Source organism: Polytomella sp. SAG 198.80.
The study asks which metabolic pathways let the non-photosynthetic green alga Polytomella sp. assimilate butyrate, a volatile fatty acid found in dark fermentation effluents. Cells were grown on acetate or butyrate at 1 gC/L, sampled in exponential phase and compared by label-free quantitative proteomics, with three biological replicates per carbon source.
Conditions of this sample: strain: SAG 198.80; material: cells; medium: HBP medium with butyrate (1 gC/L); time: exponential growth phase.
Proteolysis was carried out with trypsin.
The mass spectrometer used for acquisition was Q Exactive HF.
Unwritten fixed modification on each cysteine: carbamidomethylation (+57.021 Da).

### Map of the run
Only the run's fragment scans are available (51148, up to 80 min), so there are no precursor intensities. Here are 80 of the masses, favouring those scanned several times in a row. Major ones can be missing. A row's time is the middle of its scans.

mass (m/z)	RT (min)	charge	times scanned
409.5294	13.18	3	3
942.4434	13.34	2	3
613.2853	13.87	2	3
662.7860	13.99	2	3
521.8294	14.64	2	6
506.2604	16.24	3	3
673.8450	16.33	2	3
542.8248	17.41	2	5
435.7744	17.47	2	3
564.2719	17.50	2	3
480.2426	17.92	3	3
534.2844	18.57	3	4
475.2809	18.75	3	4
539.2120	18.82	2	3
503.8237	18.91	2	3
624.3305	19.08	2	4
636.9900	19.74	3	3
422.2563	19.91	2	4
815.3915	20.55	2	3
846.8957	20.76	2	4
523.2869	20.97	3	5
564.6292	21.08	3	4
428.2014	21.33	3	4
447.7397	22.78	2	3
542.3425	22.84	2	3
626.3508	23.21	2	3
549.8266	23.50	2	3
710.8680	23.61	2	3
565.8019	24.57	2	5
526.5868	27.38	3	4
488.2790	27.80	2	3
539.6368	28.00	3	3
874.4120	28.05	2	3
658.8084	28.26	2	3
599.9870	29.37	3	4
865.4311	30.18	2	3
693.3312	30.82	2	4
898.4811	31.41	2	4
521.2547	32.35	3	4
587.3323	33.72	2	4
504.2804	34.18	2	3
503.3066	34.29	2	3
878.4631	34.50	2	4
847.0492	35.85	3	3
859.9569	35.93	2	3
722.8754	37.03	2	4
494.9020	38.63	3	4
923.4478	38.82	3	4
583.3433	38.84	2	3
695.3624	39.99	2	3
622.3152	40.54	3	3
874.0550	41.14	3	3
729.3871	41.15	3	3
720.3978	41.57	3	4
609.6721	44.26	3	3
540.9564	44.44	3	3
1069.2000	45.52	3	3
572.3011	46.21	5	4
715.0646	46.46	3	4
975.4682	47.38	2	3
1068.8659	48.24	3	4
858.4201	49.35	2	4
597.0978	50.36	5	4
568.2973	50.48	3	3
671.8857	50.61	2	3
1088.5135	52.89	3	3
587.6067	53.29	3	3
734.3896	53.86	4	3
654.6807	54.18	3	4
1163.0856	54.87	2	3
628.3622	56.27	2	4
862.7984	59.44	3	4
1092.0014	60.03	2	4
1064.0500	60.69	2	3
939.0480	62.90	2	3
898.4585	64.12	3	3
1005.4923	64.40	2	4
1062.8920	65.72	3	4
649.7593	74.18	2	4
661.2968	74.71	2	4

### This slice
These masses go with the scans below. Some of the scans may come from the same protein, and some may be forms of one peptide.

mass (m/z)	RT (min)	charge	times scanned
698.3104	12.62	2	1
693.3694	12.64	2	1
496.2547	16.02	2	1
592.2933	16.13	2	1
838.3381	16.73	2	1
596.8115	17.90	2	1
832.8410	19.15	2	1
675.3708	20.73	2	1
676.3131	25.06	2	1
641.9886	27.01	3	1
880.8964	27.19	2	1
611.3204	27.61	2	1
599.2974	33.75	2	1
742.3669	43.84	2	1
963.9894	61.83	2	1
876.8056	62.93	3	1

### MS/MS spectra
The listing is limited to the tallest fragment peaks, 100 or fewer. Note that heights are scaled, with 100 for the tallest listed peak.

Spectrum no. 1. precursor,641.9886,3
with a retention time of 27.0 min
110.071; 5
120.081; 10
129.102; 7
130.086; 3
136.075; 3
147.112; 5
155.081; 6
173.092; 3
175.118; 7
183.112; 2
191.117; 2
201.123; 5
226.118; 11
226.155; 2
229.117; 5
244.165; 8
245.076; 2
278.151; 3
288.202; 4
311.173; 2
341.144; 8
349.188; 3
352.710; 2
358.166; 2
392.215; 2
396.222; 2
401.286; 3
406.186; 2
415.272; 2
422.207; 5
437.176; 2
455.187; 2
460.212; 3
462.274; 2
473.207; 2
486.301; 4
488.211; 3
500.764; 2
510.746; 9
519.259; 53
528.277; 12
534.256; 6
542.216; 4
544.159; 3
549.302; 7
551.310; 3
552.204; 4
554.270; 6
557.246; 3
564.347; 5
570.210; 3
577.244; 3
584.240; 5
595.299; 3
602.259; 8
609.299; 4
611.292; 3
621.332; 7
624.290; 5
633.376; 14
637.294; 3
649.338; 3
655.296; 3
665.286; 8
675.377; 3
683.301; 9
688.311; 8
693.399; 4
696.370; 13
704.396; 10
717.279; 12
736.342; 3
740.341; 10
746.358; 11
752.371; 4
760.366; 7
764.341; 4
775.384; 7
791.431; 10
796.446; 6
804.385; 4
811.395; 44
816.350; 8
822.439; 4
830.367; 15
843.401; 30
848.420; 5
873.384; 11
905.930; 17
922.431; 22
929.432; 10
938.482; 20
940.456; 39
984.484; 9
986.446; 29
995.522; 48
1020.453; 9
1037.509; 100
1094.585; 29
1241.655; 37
Top hit: LDETSHFVGFSAFNKPK (99%)
From: Uncharacterized protein (PPAR00522_LOCUS14485, A0A7S0VCA6, Polytomella parva)
Marked peaks: 147.112 (y1) | 244.165 (y2) | 486.301 (y4) | 633.376 (y5) | 704.396 (y6) | 352.710 (y6²⁺) | 791.431 (y7) | 396.222 (y7²⁺) | 995.522 (y9) | 1094.585 (y10) | 1241.655 (y11) | 621.332 (y11²⁺) | 848.420 (y15²⁺) | 905.930 (y16²⁺) | 229.117 (b2) | 358.166 (b3) | 683.301 (b6) | 830.367 (b7) | 929.432 (b8) | 986.446 (b9) | 129.102 (y1-H2O) | 130.086 (y1-NH3) | 226.155 (y2-H2O) | 775.384 (y14-NH3²⁺) | 665.286 (b6-H2O) | 637.294 (b12-H2O²⁺) | 201.123 (a2) | 655.296 (a6) | 455.187 (internal ETSH) | 110.071 (immonium H) | 120.081 (immonium F)

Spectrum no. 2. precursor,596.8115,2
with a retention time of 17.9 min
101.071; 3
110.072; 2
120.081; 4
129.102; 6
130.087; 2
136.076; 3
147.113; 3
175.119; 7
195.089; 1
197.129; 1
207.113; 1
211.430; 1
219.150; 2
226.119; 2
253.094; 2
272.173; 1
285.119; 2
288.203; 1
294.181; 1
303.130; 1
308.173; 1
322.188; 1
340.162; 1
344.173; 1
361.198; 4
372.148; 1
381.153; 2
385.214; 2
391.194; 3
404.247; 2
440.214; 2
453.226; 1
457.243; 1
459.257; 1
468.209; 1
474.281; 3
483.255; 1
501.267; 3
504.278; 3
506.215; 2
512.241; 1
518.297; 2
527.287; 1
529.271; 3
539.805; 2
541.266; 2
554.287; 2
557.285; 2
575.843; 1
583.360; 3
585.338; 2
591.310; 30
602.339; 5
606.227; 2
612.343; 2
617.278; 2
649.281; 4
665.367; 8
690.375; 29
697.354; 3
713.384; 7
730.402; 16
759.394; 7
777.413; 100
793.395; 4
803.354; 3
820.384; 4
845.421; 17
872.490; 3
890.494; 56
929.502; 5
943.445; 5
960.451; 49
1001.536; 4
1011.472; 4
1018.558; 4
Top hit: SSQLSVSLSER (99%)
From: RRM domain-containing protein (PPAR00522_LOCUS16056, A0A7S0YJD3, Polytomella parva)
Marked peaks: 175.119 (y1) | 391.194 (y3) | 504.278 (y4) | 591.310 (y5) | 690.375 (y6) | 777.413 (y7) | 890.494 (y8) | 1018.558 (y9) | 303.130 (b3) | 759.394 (y7-H2O) | 872.490 (y8-H2O) | 1001.536 (y9-NH3) | 501.267 (y9-NH3²⁺) | 285.119 (b3-H2O) | 101.071 (immonium Q)

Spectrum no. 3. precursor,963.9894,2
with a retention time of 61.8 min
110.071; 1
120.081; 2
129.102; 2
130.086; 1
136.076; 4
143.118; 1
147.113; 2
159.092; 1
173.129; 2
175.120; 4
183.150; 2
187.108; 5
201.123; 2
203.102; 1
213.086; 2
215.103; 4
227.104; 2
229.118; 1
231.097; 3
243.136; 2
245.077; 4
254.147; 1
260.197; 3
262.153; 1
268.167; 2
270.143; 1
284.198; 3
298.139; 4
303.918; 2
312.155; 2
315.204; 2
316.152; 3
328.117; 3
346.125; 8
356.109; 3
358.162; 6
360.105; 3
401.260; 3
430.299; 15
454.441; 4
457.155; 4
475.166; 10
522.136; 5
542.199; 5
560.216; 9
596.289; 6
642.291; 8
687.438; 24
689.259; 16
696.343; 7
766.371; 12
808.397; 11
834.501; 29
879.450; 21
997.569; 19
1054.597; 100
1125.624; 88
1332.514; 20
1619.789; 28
Top hit: DVTEDEIAGYFGSIGILK (99%)
From: RRM domain-containing protein (PPAR00522_LOCUS16056, A0A7S0YJD3, Polytomella parva)
Marked peaks: 147.113 (y1) | 260.197 (y2) | 430.299 (y4) | 687.438 (y7) | 834.501 (y8) | 997.569 (y9) | 1054.597 (y10) | 1125.624 (y11) | 215.103 (b2) | 316.152 (b3) | 560.216 (b5) | 689.259 (b6) | 129.102 (y1-H2O) | 130.086 (y1-NH3) | 298.139 (b3-H2O) | 542.199 (b5-H2O) | 187.108 (a2) | 173.129 (internal VT-CO) | 201.123 (internal VT) | 203.102 (internal TE-CO) | 213.086 (internal TE-H2O) | 231.097 (internal TE) | 245.077 (internal ED) | 284.198 (internal IGI) | 346.125 (internal TED) | 358.162 (internal DEI) | 475.166 (internal TEDE) | 120.081 (immonium F) | 136.076 (immonium Y)

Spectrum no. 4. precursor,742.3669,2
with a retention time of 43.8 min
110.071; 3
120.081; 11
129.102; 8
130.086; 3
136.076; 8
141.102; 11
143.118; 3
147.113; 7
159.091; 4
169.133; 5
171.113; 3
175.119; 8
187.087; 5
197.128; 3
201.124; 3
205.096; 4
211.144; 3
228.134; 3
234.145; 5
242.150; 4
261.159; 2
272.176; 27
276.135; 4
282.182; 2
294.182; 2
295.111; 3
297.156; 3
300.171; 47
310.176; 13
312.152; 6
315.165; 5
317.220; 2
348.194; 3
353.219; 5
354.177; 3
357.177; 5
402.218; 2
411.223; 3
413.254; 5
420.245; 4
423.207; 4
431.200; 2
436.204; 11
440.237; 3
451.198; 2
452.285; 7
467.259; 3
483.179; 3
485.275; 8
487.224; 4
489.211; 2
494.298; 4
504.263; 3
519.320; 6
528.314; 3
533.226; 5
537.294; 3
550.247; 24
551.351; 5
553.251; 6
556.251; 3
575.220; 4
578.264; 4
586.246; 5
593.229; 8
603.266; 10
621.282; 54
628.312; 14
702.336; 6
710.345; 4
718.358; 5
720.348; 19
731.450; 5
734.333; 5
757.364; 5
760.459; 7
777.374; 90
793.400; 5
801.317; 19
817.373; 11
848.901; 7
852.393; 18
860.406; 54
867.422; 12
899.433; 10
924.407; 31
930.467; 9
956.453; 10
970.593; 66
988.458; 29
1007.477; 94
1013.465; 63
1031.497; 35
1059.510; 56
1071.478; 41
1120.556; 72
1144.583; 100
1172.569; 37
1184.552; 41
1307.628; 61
Top hit: LWLFM[+15.9949]GVANSDSK (99%)
From: ferredoxin--NADP(+) reductase (PPAR00522_LOCUS18055, A0A7S0YNY5, Polytomella parva)
Marked peaks: 147.113 (y1) | 234.145 (y2) | 436.204 (y4) | 550.247 (y5) | 621.282 (y6) | 720.348 (y7) | 777.374 (y8) | 924.407 (y9) | 1071.478 (y10) | 1184.552 (y11) | 300.171 (b2) | 413.254 (b3) | 129.102 (y1-H2O) | 130.086 (y1-NH3) | 603.266 (y6-H2O) | 702.336 (y7-H2O) | 860.406 (y9-CH4SO) | 1007.477 (y10-CH4SO) | 1120.556 (y11-CH4SO) | 1031.497 (b9-NH3) | 272.176 (a2) | 228.134 (internal GVA) | 451.198 (internal FM[+15.9949]GV) | 120.081 (immonium F) | 159.091 (immonium W)

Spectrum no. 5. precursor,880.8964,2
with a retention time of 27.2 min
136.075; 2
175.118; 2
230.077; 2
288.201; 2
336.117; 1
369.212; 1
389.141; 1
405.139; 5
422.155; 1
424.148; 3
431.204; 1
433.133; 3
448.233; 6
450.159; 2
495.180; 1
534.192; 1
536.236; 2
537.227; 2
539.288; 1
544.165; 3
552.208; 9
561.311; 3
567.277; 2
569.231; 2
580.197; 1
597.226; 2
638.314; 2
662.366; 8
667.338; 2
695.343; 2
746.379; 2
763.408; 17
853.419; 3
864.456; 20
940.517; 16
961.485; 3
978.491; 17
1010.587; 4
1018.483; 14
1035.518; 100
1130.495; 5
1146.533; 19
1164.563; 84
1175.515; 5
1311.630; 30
Top hit: YGDNFEGNTTTLCIR (99%)
From: ferredoxin--NADP(+) reductase (PPAR00522_LOCUS18055, A0A7S0YNY5, Polytomella parva)
Marked peaks: 175.118 (y1) | 288.201 (y2) | 448.233 (y3) | 561.311 (y4) | 662.366 (y5) | 763.408 (y6) | 864.456 (y7) | 978.491 (y8) | 1035.518 (y9) | 1164.563 (y10) | 1311.630 (y11) | 336.117 (b3) | 450.159 (b4) | 597.226 (b5) | 431.204 (y3-NH3) | 746.379 (y6-NH3) | 1018.483 (y9-NH3) | 433.133 (b4-NH3) | 580.197 (b5-NH3) | 569.231 (a5) | 230.077 (internal DN) | 136.075 (immonium Y)

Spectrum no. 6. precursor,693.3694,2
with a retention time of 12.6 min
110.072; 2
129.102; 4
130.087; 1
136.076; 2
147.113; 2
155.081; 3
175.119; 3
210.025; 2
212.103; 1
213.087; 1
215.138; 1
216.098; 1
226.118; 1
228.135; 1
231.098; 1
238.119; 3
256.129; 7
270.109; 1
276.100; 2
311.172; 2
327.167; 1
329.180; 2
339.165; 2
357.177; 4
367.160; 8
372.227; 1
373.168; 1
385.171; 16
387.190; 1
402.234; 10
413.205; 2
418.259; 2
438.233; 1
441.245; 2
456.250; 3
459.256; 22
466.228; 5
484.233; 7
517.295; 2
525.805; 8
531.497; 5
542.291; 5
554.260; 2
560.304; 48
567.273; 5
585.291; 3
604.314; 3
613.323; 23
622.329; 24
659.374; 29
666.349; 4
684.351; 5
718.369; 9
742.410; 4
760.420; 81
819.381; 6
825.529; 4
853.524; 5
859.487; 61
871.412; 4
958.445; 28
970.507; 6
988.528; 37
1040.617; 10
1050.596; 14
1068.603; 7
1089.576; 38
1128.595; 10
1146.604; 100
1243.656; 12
Top hit: AAPGTEVTVTGPTGK (99%)
From: ferredoxin--NADP(+) reductase (PPAR00522_LOCUS18055, A0A7S0YNY5, Polytomella parva)
Marked peaks: 147.113 (y1) | 402.234 (y4) | 459.256 (y5) | 560.304 (y6) | 659.374 (y7) | 760.420 (y8) | 859.487 (y9) | 988.528 (y10) | 1089.576 (y11) | 1146.604 (y12) | 1243.656 (y13) | 622.329 (y13²⁺) | 129.102 (y1-H2O) | 130.087 (y1-NH3) | 441.245 (y5-H2O) | 542.291 (y6-H2O) | 742.410 (y8-H2O) | 1128.595 (y12-H2O) | 613.323 (y13-H2O²⁺) | 155.081 (internal PG) | 213.087 (internal TE-H2O) | 226.118 (internal APG) | 231.098 (internal TE) | 238.119 (internal PGT-H2O) | 256.129 (internal PGT) | 327.167 (internal APGT) | 357.177 (internal TGPT) | 385.171 (internal PGTE) | 387.190 (internal GTEV) | 585.291 (internal PGTEVT)

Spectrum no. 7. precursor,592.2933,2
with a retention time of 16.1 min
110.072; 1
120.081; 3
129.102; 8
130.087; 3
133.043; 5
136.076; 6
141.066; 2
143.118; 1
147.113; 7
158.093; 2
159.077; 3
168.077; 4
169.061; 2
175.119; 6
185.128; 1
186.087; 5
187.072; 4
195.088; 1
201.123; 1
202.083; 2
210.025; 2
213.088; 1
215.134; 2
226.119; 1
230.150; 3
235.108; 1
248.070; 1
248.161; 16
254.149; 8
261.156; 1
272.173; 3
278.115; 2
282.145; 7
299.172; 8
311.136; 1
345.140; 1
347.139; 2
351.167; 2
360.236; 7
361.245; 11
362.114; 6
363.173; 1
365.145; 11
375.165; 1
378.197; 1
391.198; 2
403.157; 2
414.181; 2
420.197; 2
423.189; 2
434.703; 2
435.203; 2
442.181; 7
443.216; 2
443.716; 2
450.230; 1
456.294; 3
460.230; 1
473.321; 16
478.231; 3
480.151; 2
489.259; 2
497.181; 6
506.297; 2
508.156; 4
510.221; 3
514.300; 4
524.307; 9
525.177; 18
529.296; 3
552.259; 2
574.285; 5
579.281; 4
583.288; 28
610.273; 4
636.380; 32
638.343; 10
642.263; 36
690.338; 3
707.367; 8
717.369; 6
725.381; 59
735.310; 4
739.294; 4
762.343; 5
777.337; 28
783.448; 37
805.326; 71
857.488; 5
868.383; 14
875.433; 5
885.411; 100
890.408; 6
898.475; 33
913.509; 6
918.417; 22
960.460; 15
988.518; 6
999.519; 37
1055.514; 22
Top hit: QGICSNYLTK (99%)
From: ferredoxin--NADP(+) reductase (PPAR00522_LOCUS18055, A0A7S0YNY5, Polytomella parva)
Marked peaks: 147.113 (y1) | 248.161 (y2) | 361.245 (y3) | 524.307 (y4) | 638.343 (y5) | 725.381 (y6) | 885.411 (y7) | 443.216 (y7²⁺) | 1055.514 (y9) | 186.087 (b2) | 299.172 (b3) | 129.102 (y1-H2O) | 130.087 (y1-NH3) | 230.150 (y2-H2O) | 506.297 (y4-H2O) | 707.367 (y6-H2O) | 868.383 (y7-NH3) | 434.703 (y7-NH3²⁺) | 168.077 (b2-H2O) | 169.061 (b2-NH3) | 282.145 (b3-NH3) | 442.181 (b4-NH3) | 642.263 (b6-H2O) | 805.326 (b7-H2O) | 918.417 (b8-H2O) | 158.093 (a2) | 583.288 (precursor-H2O²⁺) | 202.083 (internal SN) | 248.070 (internal CS) | 278.115 (internal NY) | 362.114 (internal CSN) | 365.145 (internal SNY) | 391.198 (internal NYL) | 478.231 (internal SNYL) | 525.177 (internal CSNY) | 133.043 (immonium C(cam)) | 136.076 (immonium Y)

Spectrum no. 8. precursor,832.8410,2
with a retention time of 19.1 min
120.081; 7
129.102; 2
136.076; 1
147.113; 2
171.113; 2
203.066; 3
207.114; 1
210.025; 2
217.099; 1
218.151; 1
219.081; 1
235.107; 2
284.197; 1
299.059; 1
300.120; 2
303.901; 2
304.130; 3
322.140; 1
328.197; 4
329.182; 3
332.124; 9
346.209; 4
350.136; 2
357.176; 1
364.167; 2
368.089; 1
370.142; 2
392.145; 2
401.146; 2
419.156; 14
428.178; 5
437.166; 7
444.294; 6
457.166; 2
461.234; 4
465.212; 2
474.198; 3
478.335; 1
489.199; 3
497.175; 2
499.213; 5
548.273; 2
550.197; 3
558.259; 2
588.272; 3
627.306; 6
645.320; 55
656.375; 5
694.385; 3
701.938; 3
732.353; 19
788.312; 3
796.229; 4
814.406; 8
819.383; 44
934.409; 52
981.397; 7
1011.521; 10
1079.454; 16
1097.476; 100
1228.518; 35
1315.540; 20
Top hit: DSFSMYDSSPSDQAK (99%)
From: Protein FAM136A (PPAR00522_LOCUS8518, A0A7S0UU73, Polytomella parva)
Marked peaks: 147.113 (y1) | 218.151 (y2) | 346.209 (y3) | 461.234 (y4) | 548.273 (y5) | 645.320 (y6) | 732.353 (y7) | 819.383 (y8) | 934.409 (y9) | 1097.476 (y10) | 1228.518 (y11) | 1315.540 (y12) | 203.066 (b2) | 350.136 (b3) | 437.166 (b4) | 129.102 (y1-H2O) | 328.197 (y3-H2O) | 329.182 (y3-NH3) | 627.306 (y6-H2O) | 1079.454 (y10-H2O) | 332.124 (b3-H2O) | 419.156 (b4-H2O) | 550.197 (b5-H2O) | 322.140 (a3) | 207.114 (internal SF-CO) | 217.099 (internal SF-H2O) | 219.081 (internal SM) | 235.107 (internal SF) | 300.120 (internal PSD) | 428.178 (internal PSDQ) | 499.213 (internal PSDQA) | 120.081 (immonium F) | 136.076 (immonium Y)

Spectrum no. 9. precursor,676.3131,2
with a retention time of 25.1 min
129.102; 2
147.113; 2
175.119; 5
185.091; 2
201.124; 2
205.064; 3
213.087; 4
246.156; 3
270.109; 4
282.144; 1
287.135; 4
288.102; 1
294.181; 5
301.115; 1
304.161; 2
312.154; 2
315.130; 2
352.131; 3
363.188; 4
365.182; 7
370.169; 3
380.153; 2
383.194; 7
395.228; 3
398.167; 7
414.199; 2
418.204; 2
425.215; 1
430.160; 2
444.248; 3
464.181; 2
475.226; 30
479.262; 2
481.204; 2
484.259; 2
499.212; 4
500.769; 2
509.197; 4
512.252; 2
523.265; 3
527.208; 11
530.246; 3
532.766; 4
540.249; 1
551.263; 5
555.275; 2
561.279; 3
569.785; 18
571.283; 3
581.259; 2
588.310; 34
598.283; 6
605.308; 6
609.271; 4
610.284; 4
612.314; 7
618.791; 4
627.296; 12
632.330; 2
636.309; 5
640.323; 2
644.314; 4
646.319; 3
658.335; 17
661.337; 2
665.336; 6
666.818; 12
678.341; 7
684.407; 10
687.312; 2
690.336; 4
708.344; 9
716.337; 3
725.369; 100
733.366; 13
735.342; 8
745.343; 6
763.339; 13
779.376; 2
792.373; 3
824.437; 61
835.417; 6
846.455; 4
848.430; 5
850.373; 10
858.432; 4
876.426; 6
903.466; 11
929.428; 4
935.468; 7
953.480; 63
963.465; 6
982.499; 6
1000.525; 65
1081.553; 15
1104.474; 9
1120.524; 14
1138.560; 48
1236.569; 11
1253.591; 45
Top hit: GM[+15.9949]M[+15.9949]PGIQGMLER (90%)
From: ferredoxin--NADP(+) reductase (PPAR00522_LOCUS18055, A0A7S0YNY5, Polytomella parva)
Marked peaks: 175.119 (y1) | 304.161 (y2) | 605.308 (y5) | 733.366 (y6) | 846.455 (y7) | 903.466 (y8) | 1000.525 (y9) | 500.769 (y9²⁺) | 205.064 (b2) | 287.135 (y2-NH3) | 716.337 (y6-NH3) | 288.102 (b3-CH4SO) | 644.314 (precursor-CH4SO²⁺)

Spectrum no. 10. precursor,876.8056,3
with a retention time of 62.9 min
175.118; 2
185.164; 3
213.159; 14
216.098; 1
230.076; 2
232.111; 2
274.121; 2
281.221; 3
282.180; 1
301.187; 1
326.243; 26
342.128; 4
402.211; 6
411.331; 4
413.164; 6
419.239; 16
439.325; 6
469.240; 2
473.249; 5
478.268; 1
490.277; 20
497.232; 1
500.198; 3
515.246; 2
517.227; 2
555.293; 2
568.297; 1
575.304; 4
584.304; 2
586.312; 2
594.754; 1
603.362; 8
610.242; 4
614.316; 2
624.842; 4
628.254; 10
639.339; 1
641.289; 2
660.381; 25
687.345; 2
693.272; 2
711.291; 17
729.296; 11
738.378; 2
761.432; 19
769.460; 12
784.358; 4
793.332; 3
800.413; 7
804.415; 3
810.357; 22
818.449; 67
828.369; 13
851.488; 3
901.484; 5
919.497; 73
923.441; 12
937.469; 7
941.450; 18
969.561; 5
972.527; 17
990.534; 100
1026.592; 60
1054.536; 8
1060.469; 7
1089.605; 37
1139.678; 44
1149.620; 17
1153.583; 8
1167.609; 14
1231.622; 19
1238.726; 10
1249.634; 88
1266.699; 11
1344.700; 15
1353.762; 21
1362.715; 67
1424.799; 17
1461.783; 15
Top hit: VLLLPEDASQTVICVATGTGIAPFR (99%)
From: ferredoxin--NADP(+) reductase (PPAR00522_LOCUS18055, A0A7S0YNY5, Polytomella parva)
Marked peaks: 175.118 (y1) | 419.239 (y3) | 490.277 (y4) | 603.362 (y5) | 660.381 (y6) | 761.432 (y7) | 818.449 (y8) | 919.497 (y9) | 990.534 (y10) | 1089.605 (y11) | 1249.634 (y12) | 1362.715 (y13) | 1461.783 (y14) | 213.159 (b2) | 326.243 (b3) | 439.325 (b4) | 851.488 (b8) | 1266.699 (b12) | 402.211 (y3-NH3) | 473.249 (y4-NH3) | 901.484 (y9-H2O) | 972.527 (y10-H2O) | 1231.622 (y12-H2O) | 1344.700 (y13-H2O) | 1149.620 (b11-H2O) | 185.164 (a2) | 411.331 (a4) | 216.098 (internal SQ) | 274.121 (internal IC) | 282.180 (internal IAP) | 342.128 (internal PED) | 413.164 (internal PEDA) | 500.198 (internal PEDAS) | 628.254 (internal PEDASQ)

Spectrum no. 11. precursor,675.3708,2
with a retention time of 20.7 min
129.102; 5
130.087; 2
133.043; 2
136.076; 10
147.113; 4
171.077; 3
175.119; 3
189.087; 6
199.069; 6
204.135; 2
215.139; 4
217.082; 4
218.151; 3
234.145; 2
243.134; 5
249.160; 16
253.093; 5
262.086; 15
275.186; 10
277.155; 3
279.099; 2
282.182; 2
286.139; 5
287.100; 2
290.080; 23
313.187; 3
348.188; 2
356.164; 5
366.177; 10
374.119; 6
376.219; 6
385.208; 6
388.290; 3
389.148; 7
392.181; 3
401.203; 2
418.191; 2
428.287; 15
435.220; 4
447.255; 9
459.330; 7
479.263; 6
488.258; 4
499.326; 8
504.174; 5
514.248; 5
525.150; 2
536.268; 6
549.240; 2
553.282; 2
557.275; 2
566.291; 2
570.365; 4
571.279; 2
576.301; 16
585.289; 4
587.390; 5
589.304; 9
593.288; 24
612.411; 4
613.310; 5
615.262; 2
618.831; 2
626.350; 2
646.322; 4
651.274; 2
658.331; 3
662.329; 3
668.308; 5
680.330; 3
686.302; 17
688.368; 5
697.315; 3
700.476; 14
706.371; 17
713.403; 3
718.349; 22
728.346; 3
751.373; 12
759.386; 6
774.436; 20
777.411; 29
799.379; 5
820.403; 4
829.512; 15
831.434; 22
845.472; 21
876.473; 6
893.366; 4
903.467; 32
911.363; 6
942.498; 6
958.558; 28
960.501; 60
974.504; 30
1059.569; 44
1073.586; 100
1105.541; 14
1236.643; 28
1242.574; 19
Top hit: LYDEELQALKK (99%)
From: ferredoxin--NADP(+) reductase (PPAR00522_LOCUS18055, A0A7S0YNY5, Polytomella parva)
Marked peaks: 147.113 (y1) | 388.290 (y3) | 459.330 (y4) | 587.390 (y5) | 700.476 (y6) | 829.512 (y7) | 958.558 (y8) | 1073.586 (y9) | 1236.643 (y10) | 618.831 (y10²⁺) | 277.155 (b2) | 392.181 (b3) | 129.102 (y1-H2O) | 130.087 (y1-NH3) | 570.365 (y5-NH3) | 249.160 (a2) | 313.187 (internal LQA) | 374.119 (internal DEE) | 136.076 (immonium Y)
Probably mixed in: CEVDAVVEATAGK (2+, m/z 674.82): 204.135 (y2) | 290.080 (b2) | 376.219 (y4) | 389.148 (b3) | 447.255 (y5) | 504.174 (b4) | 576.301 (y6) | 774.436 (y8) | 845.472 (y9) | 960.501 (y10) | 1059.569 (y11)

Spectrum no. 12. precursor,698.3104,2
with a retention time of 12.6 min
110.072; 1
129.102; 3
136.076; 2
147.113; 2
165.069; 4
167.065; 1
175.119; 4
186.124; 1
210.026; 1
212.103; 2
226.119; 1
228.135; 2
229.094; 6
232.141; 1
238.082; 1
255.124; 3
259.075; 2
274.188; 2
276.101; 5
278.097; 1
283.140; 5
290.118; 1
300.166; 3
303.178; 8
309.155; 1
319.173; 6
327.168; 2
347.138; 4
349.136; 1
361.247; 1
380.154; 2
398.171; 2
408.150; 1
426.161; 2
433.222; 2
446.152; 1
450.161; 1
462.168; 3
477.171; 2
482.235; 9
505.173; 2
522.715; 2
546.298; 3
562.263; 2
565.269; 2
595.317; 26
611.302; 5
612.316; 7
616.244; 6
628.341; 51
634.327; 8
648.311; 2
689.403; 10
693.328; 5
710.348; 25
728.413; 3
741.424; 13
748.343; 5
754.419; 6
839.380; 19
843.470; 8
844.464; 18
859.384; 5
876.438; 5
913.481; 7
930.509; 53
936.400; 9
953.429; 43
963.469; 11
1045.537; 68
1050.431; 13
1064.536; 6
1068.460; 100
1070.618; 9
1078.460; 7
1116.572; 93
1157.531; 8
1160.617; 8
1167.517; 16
Top hit: GGNVDNEDLYSGR (99%)
From: Uncharacterized protein (PPAR00522_LOCUS12654, A0A7S0YFB7, Polytomella parva)
Marked peaks: 175.119 (y1) | 232.141 (y2) | 319.173 (y3) | 482.235 (y4) | 595.317 (y5) | 710.348 (y6) | 839.380 (y7) | 953.429 (y8) | 1068.460 (y9) | 1167.517 (y10) | 229.094 (b3) | 693.328 (y6-NH3) | 936.400 (y8-NH3) | 426.161 (b5-NH3) | 136.076 (immonium Y)

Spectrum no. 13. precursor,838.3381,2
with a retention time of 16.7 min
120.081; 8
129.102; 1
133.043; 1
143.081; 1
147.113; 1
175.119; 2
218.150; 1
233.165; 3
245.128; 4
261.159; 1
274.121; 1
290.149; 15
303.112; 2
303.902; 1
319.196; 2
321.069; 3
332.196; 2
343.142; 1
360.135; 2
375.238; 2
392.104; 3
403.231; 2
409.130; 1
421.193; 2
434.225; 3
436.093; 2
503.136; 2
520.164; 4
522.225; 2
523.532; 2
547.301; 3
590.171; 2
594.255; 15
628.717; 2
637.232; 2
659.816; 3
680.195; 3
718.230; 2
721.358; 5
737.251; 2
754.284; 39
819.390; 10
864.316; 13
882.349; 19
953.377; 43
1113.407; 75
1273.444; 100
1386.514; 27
Top hit: AAFLCCAQCCDTAK (99%)
From: Protein FAM136A (PPAR00522_LOCUS8518, A0A7S0UU73, Polytomella parva)
Marked peaks: 147.113 (y1) | 218.150 (y2) | 319.196 (y3) | 434.225 (y4) | 594.255 (y5) | 754.284 (y6) | 882.349 (y7) | 953.377 (y8) | 1113.407 (y9) | 1273.444 (y10) | 637.232 (y10²⁺) | 1386.514 (y11) | 143.081 (b2) | 290.149 (b3) | 403.231 (b4) | 129.102 (y1-H2O) | 737.251 (y6-NH3) | 628.717 (y10-NH3²⁺) | 375.238 (a4) | 233.165 (internal FL-CO) | 261.159 (internal FL) | 274.121 (internal LC) | 321.069 (internal CC) | 332.196 (internal AFL) | 360.135 (internal CAQ) | 392.104 (internal CCA) | 421.193 (internal FLC) | 436.093 (internal CCD) | 520.164 (internal CCAQ) | 120.081 (immonium F) | 133.043 (immonium C(cam))

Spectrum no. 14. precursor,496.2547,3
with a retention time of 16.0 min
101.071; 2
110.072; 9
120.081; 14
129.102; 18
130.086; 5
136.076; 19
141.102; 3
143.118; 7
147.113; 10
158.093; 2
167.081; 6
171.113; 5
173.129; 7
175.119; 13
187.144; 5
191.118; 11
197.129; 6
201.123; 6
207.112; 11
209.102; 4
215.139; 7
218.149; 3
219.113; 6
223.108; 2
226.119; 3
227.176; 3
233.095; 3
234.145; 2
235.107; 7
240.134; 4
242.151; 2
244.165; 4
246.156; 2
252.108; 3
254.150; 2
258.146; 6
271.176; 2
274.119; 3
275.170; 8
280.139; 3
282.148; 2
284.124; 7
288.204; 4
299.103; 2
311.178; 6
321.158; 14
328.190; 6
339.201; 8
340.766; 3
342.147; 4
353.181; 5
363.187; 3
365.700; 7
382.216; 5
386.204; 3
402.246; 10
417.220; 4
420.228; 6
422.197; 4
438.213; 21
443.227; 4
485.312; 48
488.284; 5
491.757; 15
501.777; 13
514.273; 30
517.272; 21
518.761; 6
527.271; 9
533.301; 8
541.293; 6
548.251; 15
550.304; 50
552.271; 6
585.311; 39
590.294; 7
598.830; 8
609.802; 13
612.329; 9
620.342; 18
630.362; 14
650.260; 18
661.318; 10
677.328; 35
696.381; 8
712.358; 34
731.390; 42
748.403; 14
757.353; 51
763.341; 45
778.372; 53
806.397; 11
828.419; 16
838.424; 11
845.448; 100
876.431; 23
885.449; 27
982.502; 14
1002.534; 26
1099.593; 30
Top hit: EMVAAHNTLDNLR picked at isotope +3 (99%)
From: Uncharacterized protein (PPAR00522_LOCUS12654, A0A7S0YFB7, Polytomella parva)
Marked peaks: 175.119 (y1) | 288.204 (y2) | 402.246 (y3) | 517.272 (y4) | 630.362 (y5) | 845.448 (y7) | 982.502 (y8) | 491.757 (y8²⁺) | 527.271 (y9²⁺) | 612.329 (y11²⁺) | 158.093 (y1-NH3) | 271.176 (y2-NH3) | 828.419 (y7-NH3) | 518.761 (y9-NH3²⁺) | 342.147 (b3-H2O) | 233.095 (a2) | 110.072 (immonium H)

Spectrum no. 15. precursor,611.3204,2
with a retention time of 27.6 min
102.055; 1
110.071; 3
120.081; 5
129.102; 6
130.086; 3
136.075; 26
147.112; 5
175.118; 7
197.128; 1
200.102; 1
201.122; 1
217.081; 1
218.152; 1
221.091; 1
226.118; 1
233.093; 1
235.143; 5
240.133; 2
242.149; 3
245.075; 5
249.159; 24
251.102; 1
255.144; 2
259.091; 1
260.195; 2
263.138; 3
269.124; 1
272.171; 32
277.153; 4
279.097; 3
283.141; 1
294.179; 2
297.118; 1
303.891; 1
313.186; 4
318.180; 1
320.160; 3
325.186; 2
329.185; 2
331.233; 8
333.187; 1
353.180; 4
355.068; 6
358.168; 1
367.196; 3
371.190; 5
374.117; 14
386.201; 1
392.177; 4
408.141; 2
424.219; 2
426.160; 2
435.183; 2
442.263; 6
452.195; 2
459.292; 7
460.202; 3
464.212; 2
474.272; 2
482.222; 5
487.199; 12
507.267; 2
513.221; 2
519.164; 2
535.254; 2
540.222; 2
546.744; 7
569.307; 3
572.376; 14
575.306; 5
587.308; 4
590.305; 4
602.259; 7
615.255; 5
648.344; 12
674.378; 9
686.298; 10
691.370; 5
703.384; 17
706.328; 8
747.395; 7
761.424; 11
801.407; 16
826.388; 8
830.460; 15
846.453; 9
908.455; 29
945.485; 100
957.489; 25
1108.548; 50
Compared with scan 11, the neutral mass is about 128.10 Da lighter. Recurring here: that scan's b2, b3 and y1. Shifted by that mass: scan 11's y3 to 260.195 (y2 here), y4 to 331.233 (y3 here), y5 to 459.292 (y4 here), y6 to 572.376 (y5 here), y8 to 830.460 (y7 here).
Top hit: LYDEELQALK (99%)
From: ferredoxin--NADP(+) reductase (PPAR00522_LOCUS18055, A0A7S0YNY5, Polytomella parva)
Marked peaks: 147.112 (y1) | 260.195 (y2) | 331.233 (y3) | 459.292 (y4) | 572.376 (y5) | 830.460 (y7) | 945.485 (y8) | 1108.548 (y9) | 277.153 (b2) | 392.177 (b3) | 129.102 (y1-H2O) | 130.086 (y1-NH3) | 442.263 (y4-NH3) | 249.159 (a2) | 200.102 (internal QA) | 217.081 (internal DE-CO) | 242.149 (internal LQ) | 245.075 (internal DE) | 251.102 (internal YD-CO) | 259.091 (internal EE) | 279.097 (internal YD) | 313.186 (internal LQA) | 353.180 (internal ELQ-H2O) | 371.190 (internal ELQ) | 374.117 (internal DEE) | 408.141 (internal YDE) | 487.199 (internal DEEL) | 102.055 (immonium E) | 136.075 (immonium Y)

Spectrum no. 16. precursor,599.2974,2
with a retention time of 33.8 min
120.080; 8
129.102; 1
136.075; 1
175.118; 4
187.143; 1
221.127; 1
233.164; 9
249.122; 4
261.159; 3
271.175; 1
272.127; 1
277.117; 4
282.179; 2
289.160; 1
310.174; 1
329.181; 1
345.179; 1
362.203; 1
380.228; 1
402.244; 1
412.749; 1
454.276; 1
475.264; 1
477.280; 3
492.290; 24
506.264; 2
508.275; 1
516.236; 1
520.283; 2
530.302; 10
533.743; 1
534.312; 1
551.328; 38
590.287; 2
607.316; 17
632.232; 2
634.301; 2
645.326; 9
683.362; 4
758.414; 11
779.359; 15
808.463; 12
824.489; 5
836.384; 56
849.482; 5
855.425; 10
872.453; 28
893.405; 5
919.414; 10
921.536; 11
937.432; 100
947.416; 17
Top hit: LFTGGDDGFLR (99%)
From: Uncharacterized protein (PPAR00522_LOCUS14485, A0A7S0VCA6, Polytomella parva)
Marked peaks: 175.118 (y1) | 492.290 (y4) | 607.316 (y5) | 779.359 (y7) | 836.384 (y8) | 937.432 (y9) | 261.159 (b2) | 362.203 (b3) | 271.175 (y2-NH3) | 475.264 (y4-NH3) | 919.414 (y9-H2O) | 533.743 (y10-H2O²⁺) | 233.164 (a2) | 590.287 (precursor-H2O²⁺) | 221.127 (internal FT-CO) | 249.122 (internal FT) | 120.080 (immonium F)

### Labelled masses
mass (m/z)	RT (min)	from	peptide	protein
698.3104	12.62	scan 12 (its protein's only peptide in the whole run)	GGNVDNEDLYSGR	Uncharacterized protein (A0A7S0YFB7) (rests on one peptide)
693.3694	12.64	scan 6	AAPGTEVTVTGPTGK	ferredoxin--NADP(+) reductase (A0A7S0YNY5)
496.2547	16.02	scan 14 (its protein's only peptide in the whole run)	EMVAAHNTLDNLR picked at isotope +3	Uncharacterized protein (A0A7S0YFB7) (rests on one peptide)
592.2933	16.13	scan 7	QGICSNYLTK	ferredoxin--NADP(+) reductase (A0A7S0YNY5)
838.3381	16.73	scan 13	AAFLCCAQCCDTAK	Protein FAM136A (A0A7S0UU73)
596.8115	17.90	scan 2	SSQLSVSLSER	RRM domain-containing protein (A0A7S0YJD3)
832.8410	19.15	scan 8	DSFSMYDSSPSDQAK	Protein FAM136A (A0A7S0UU73)
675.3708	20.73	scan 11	LYDEELQALKK	ferredoxin--NADP(+) reductase (A0A7S0YNY5)
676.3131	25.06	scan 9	GM[+15.9949]M[+15.9949]PGIQGMLER	ferredoxin--NADP(+) reductase (A0A7S0YNY5)
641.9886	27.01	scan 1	LDETSHFVGFSAFNKPK	Uncharacterized protein (A0A7S0VCA6)
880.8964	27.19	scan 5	YGDNFEGNTTTLCIR	ferredoxin--NADP(+) reductase (A0A7S0YNY5)
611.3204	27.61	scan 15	LYDEELQALK	ferredoxin--NADP(+) reductase (A0A7S0YNY5)
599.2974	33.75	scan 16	LFTGGDDGFLR	Uncharacterized protein (A0A7S0VCA6)
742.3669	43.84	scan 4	LWLFM[+15.9949]GVANSDSK	ferredoxin--NADP(+) reductase (A0A7S0YNY5)
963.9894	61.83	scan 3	DVTEDEIAGYFGSIGILK	RRM domain-containing protein (A0A7S0YJD3)
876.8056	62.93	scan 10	VLLLPEDASQTVICVATGTGIAPFR	ferredoxin--NADP(+) reductase (A0A7S0YNY5)

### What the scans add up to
- Scans 1 and 16: 2 peptides of Uncharacterized protein (PPAR00522_LOCUS14485, A0A7S0VCA6, Polytomella parva). These scans cover residues 116-132 and 150-160 of its 410 residues.
- Scans 2 and 3: 2 peptides of RRM domain-containing protein (PPAR00522_LOCUS16056, A0A7S0YJD3, Polytomella parva). These scans cover residues 26-43 and 92-102 of its 127 residues.
- Scans 4, 5, 6, 7, 9, 10, 11 and 15: 8 peptides of ferredoxin--NADP(+) reductase (PPAR00522_LOCUS18055, A0A7S0YNY5, Polytomella parva). These scans cover residues 133-147, 164-213, 233-256 and 310-321 of its 348 residues.
- Scans 8 and 13: 2 peptides of Protein FAM136A (PPAR00522_LOCUS8518, A0A7S0UU73, Polytomella parva). These scans cover residues 33-46 and 93-107 of its 141 residues.
- Scans 12 and 14: 2 peptides of Uncharacterized protein (PPAR00522_LOCUS12654, A0A7S0YFB7, Polytomella parva). These scans cover residues 83-95 and 244-256 of its 456 residues.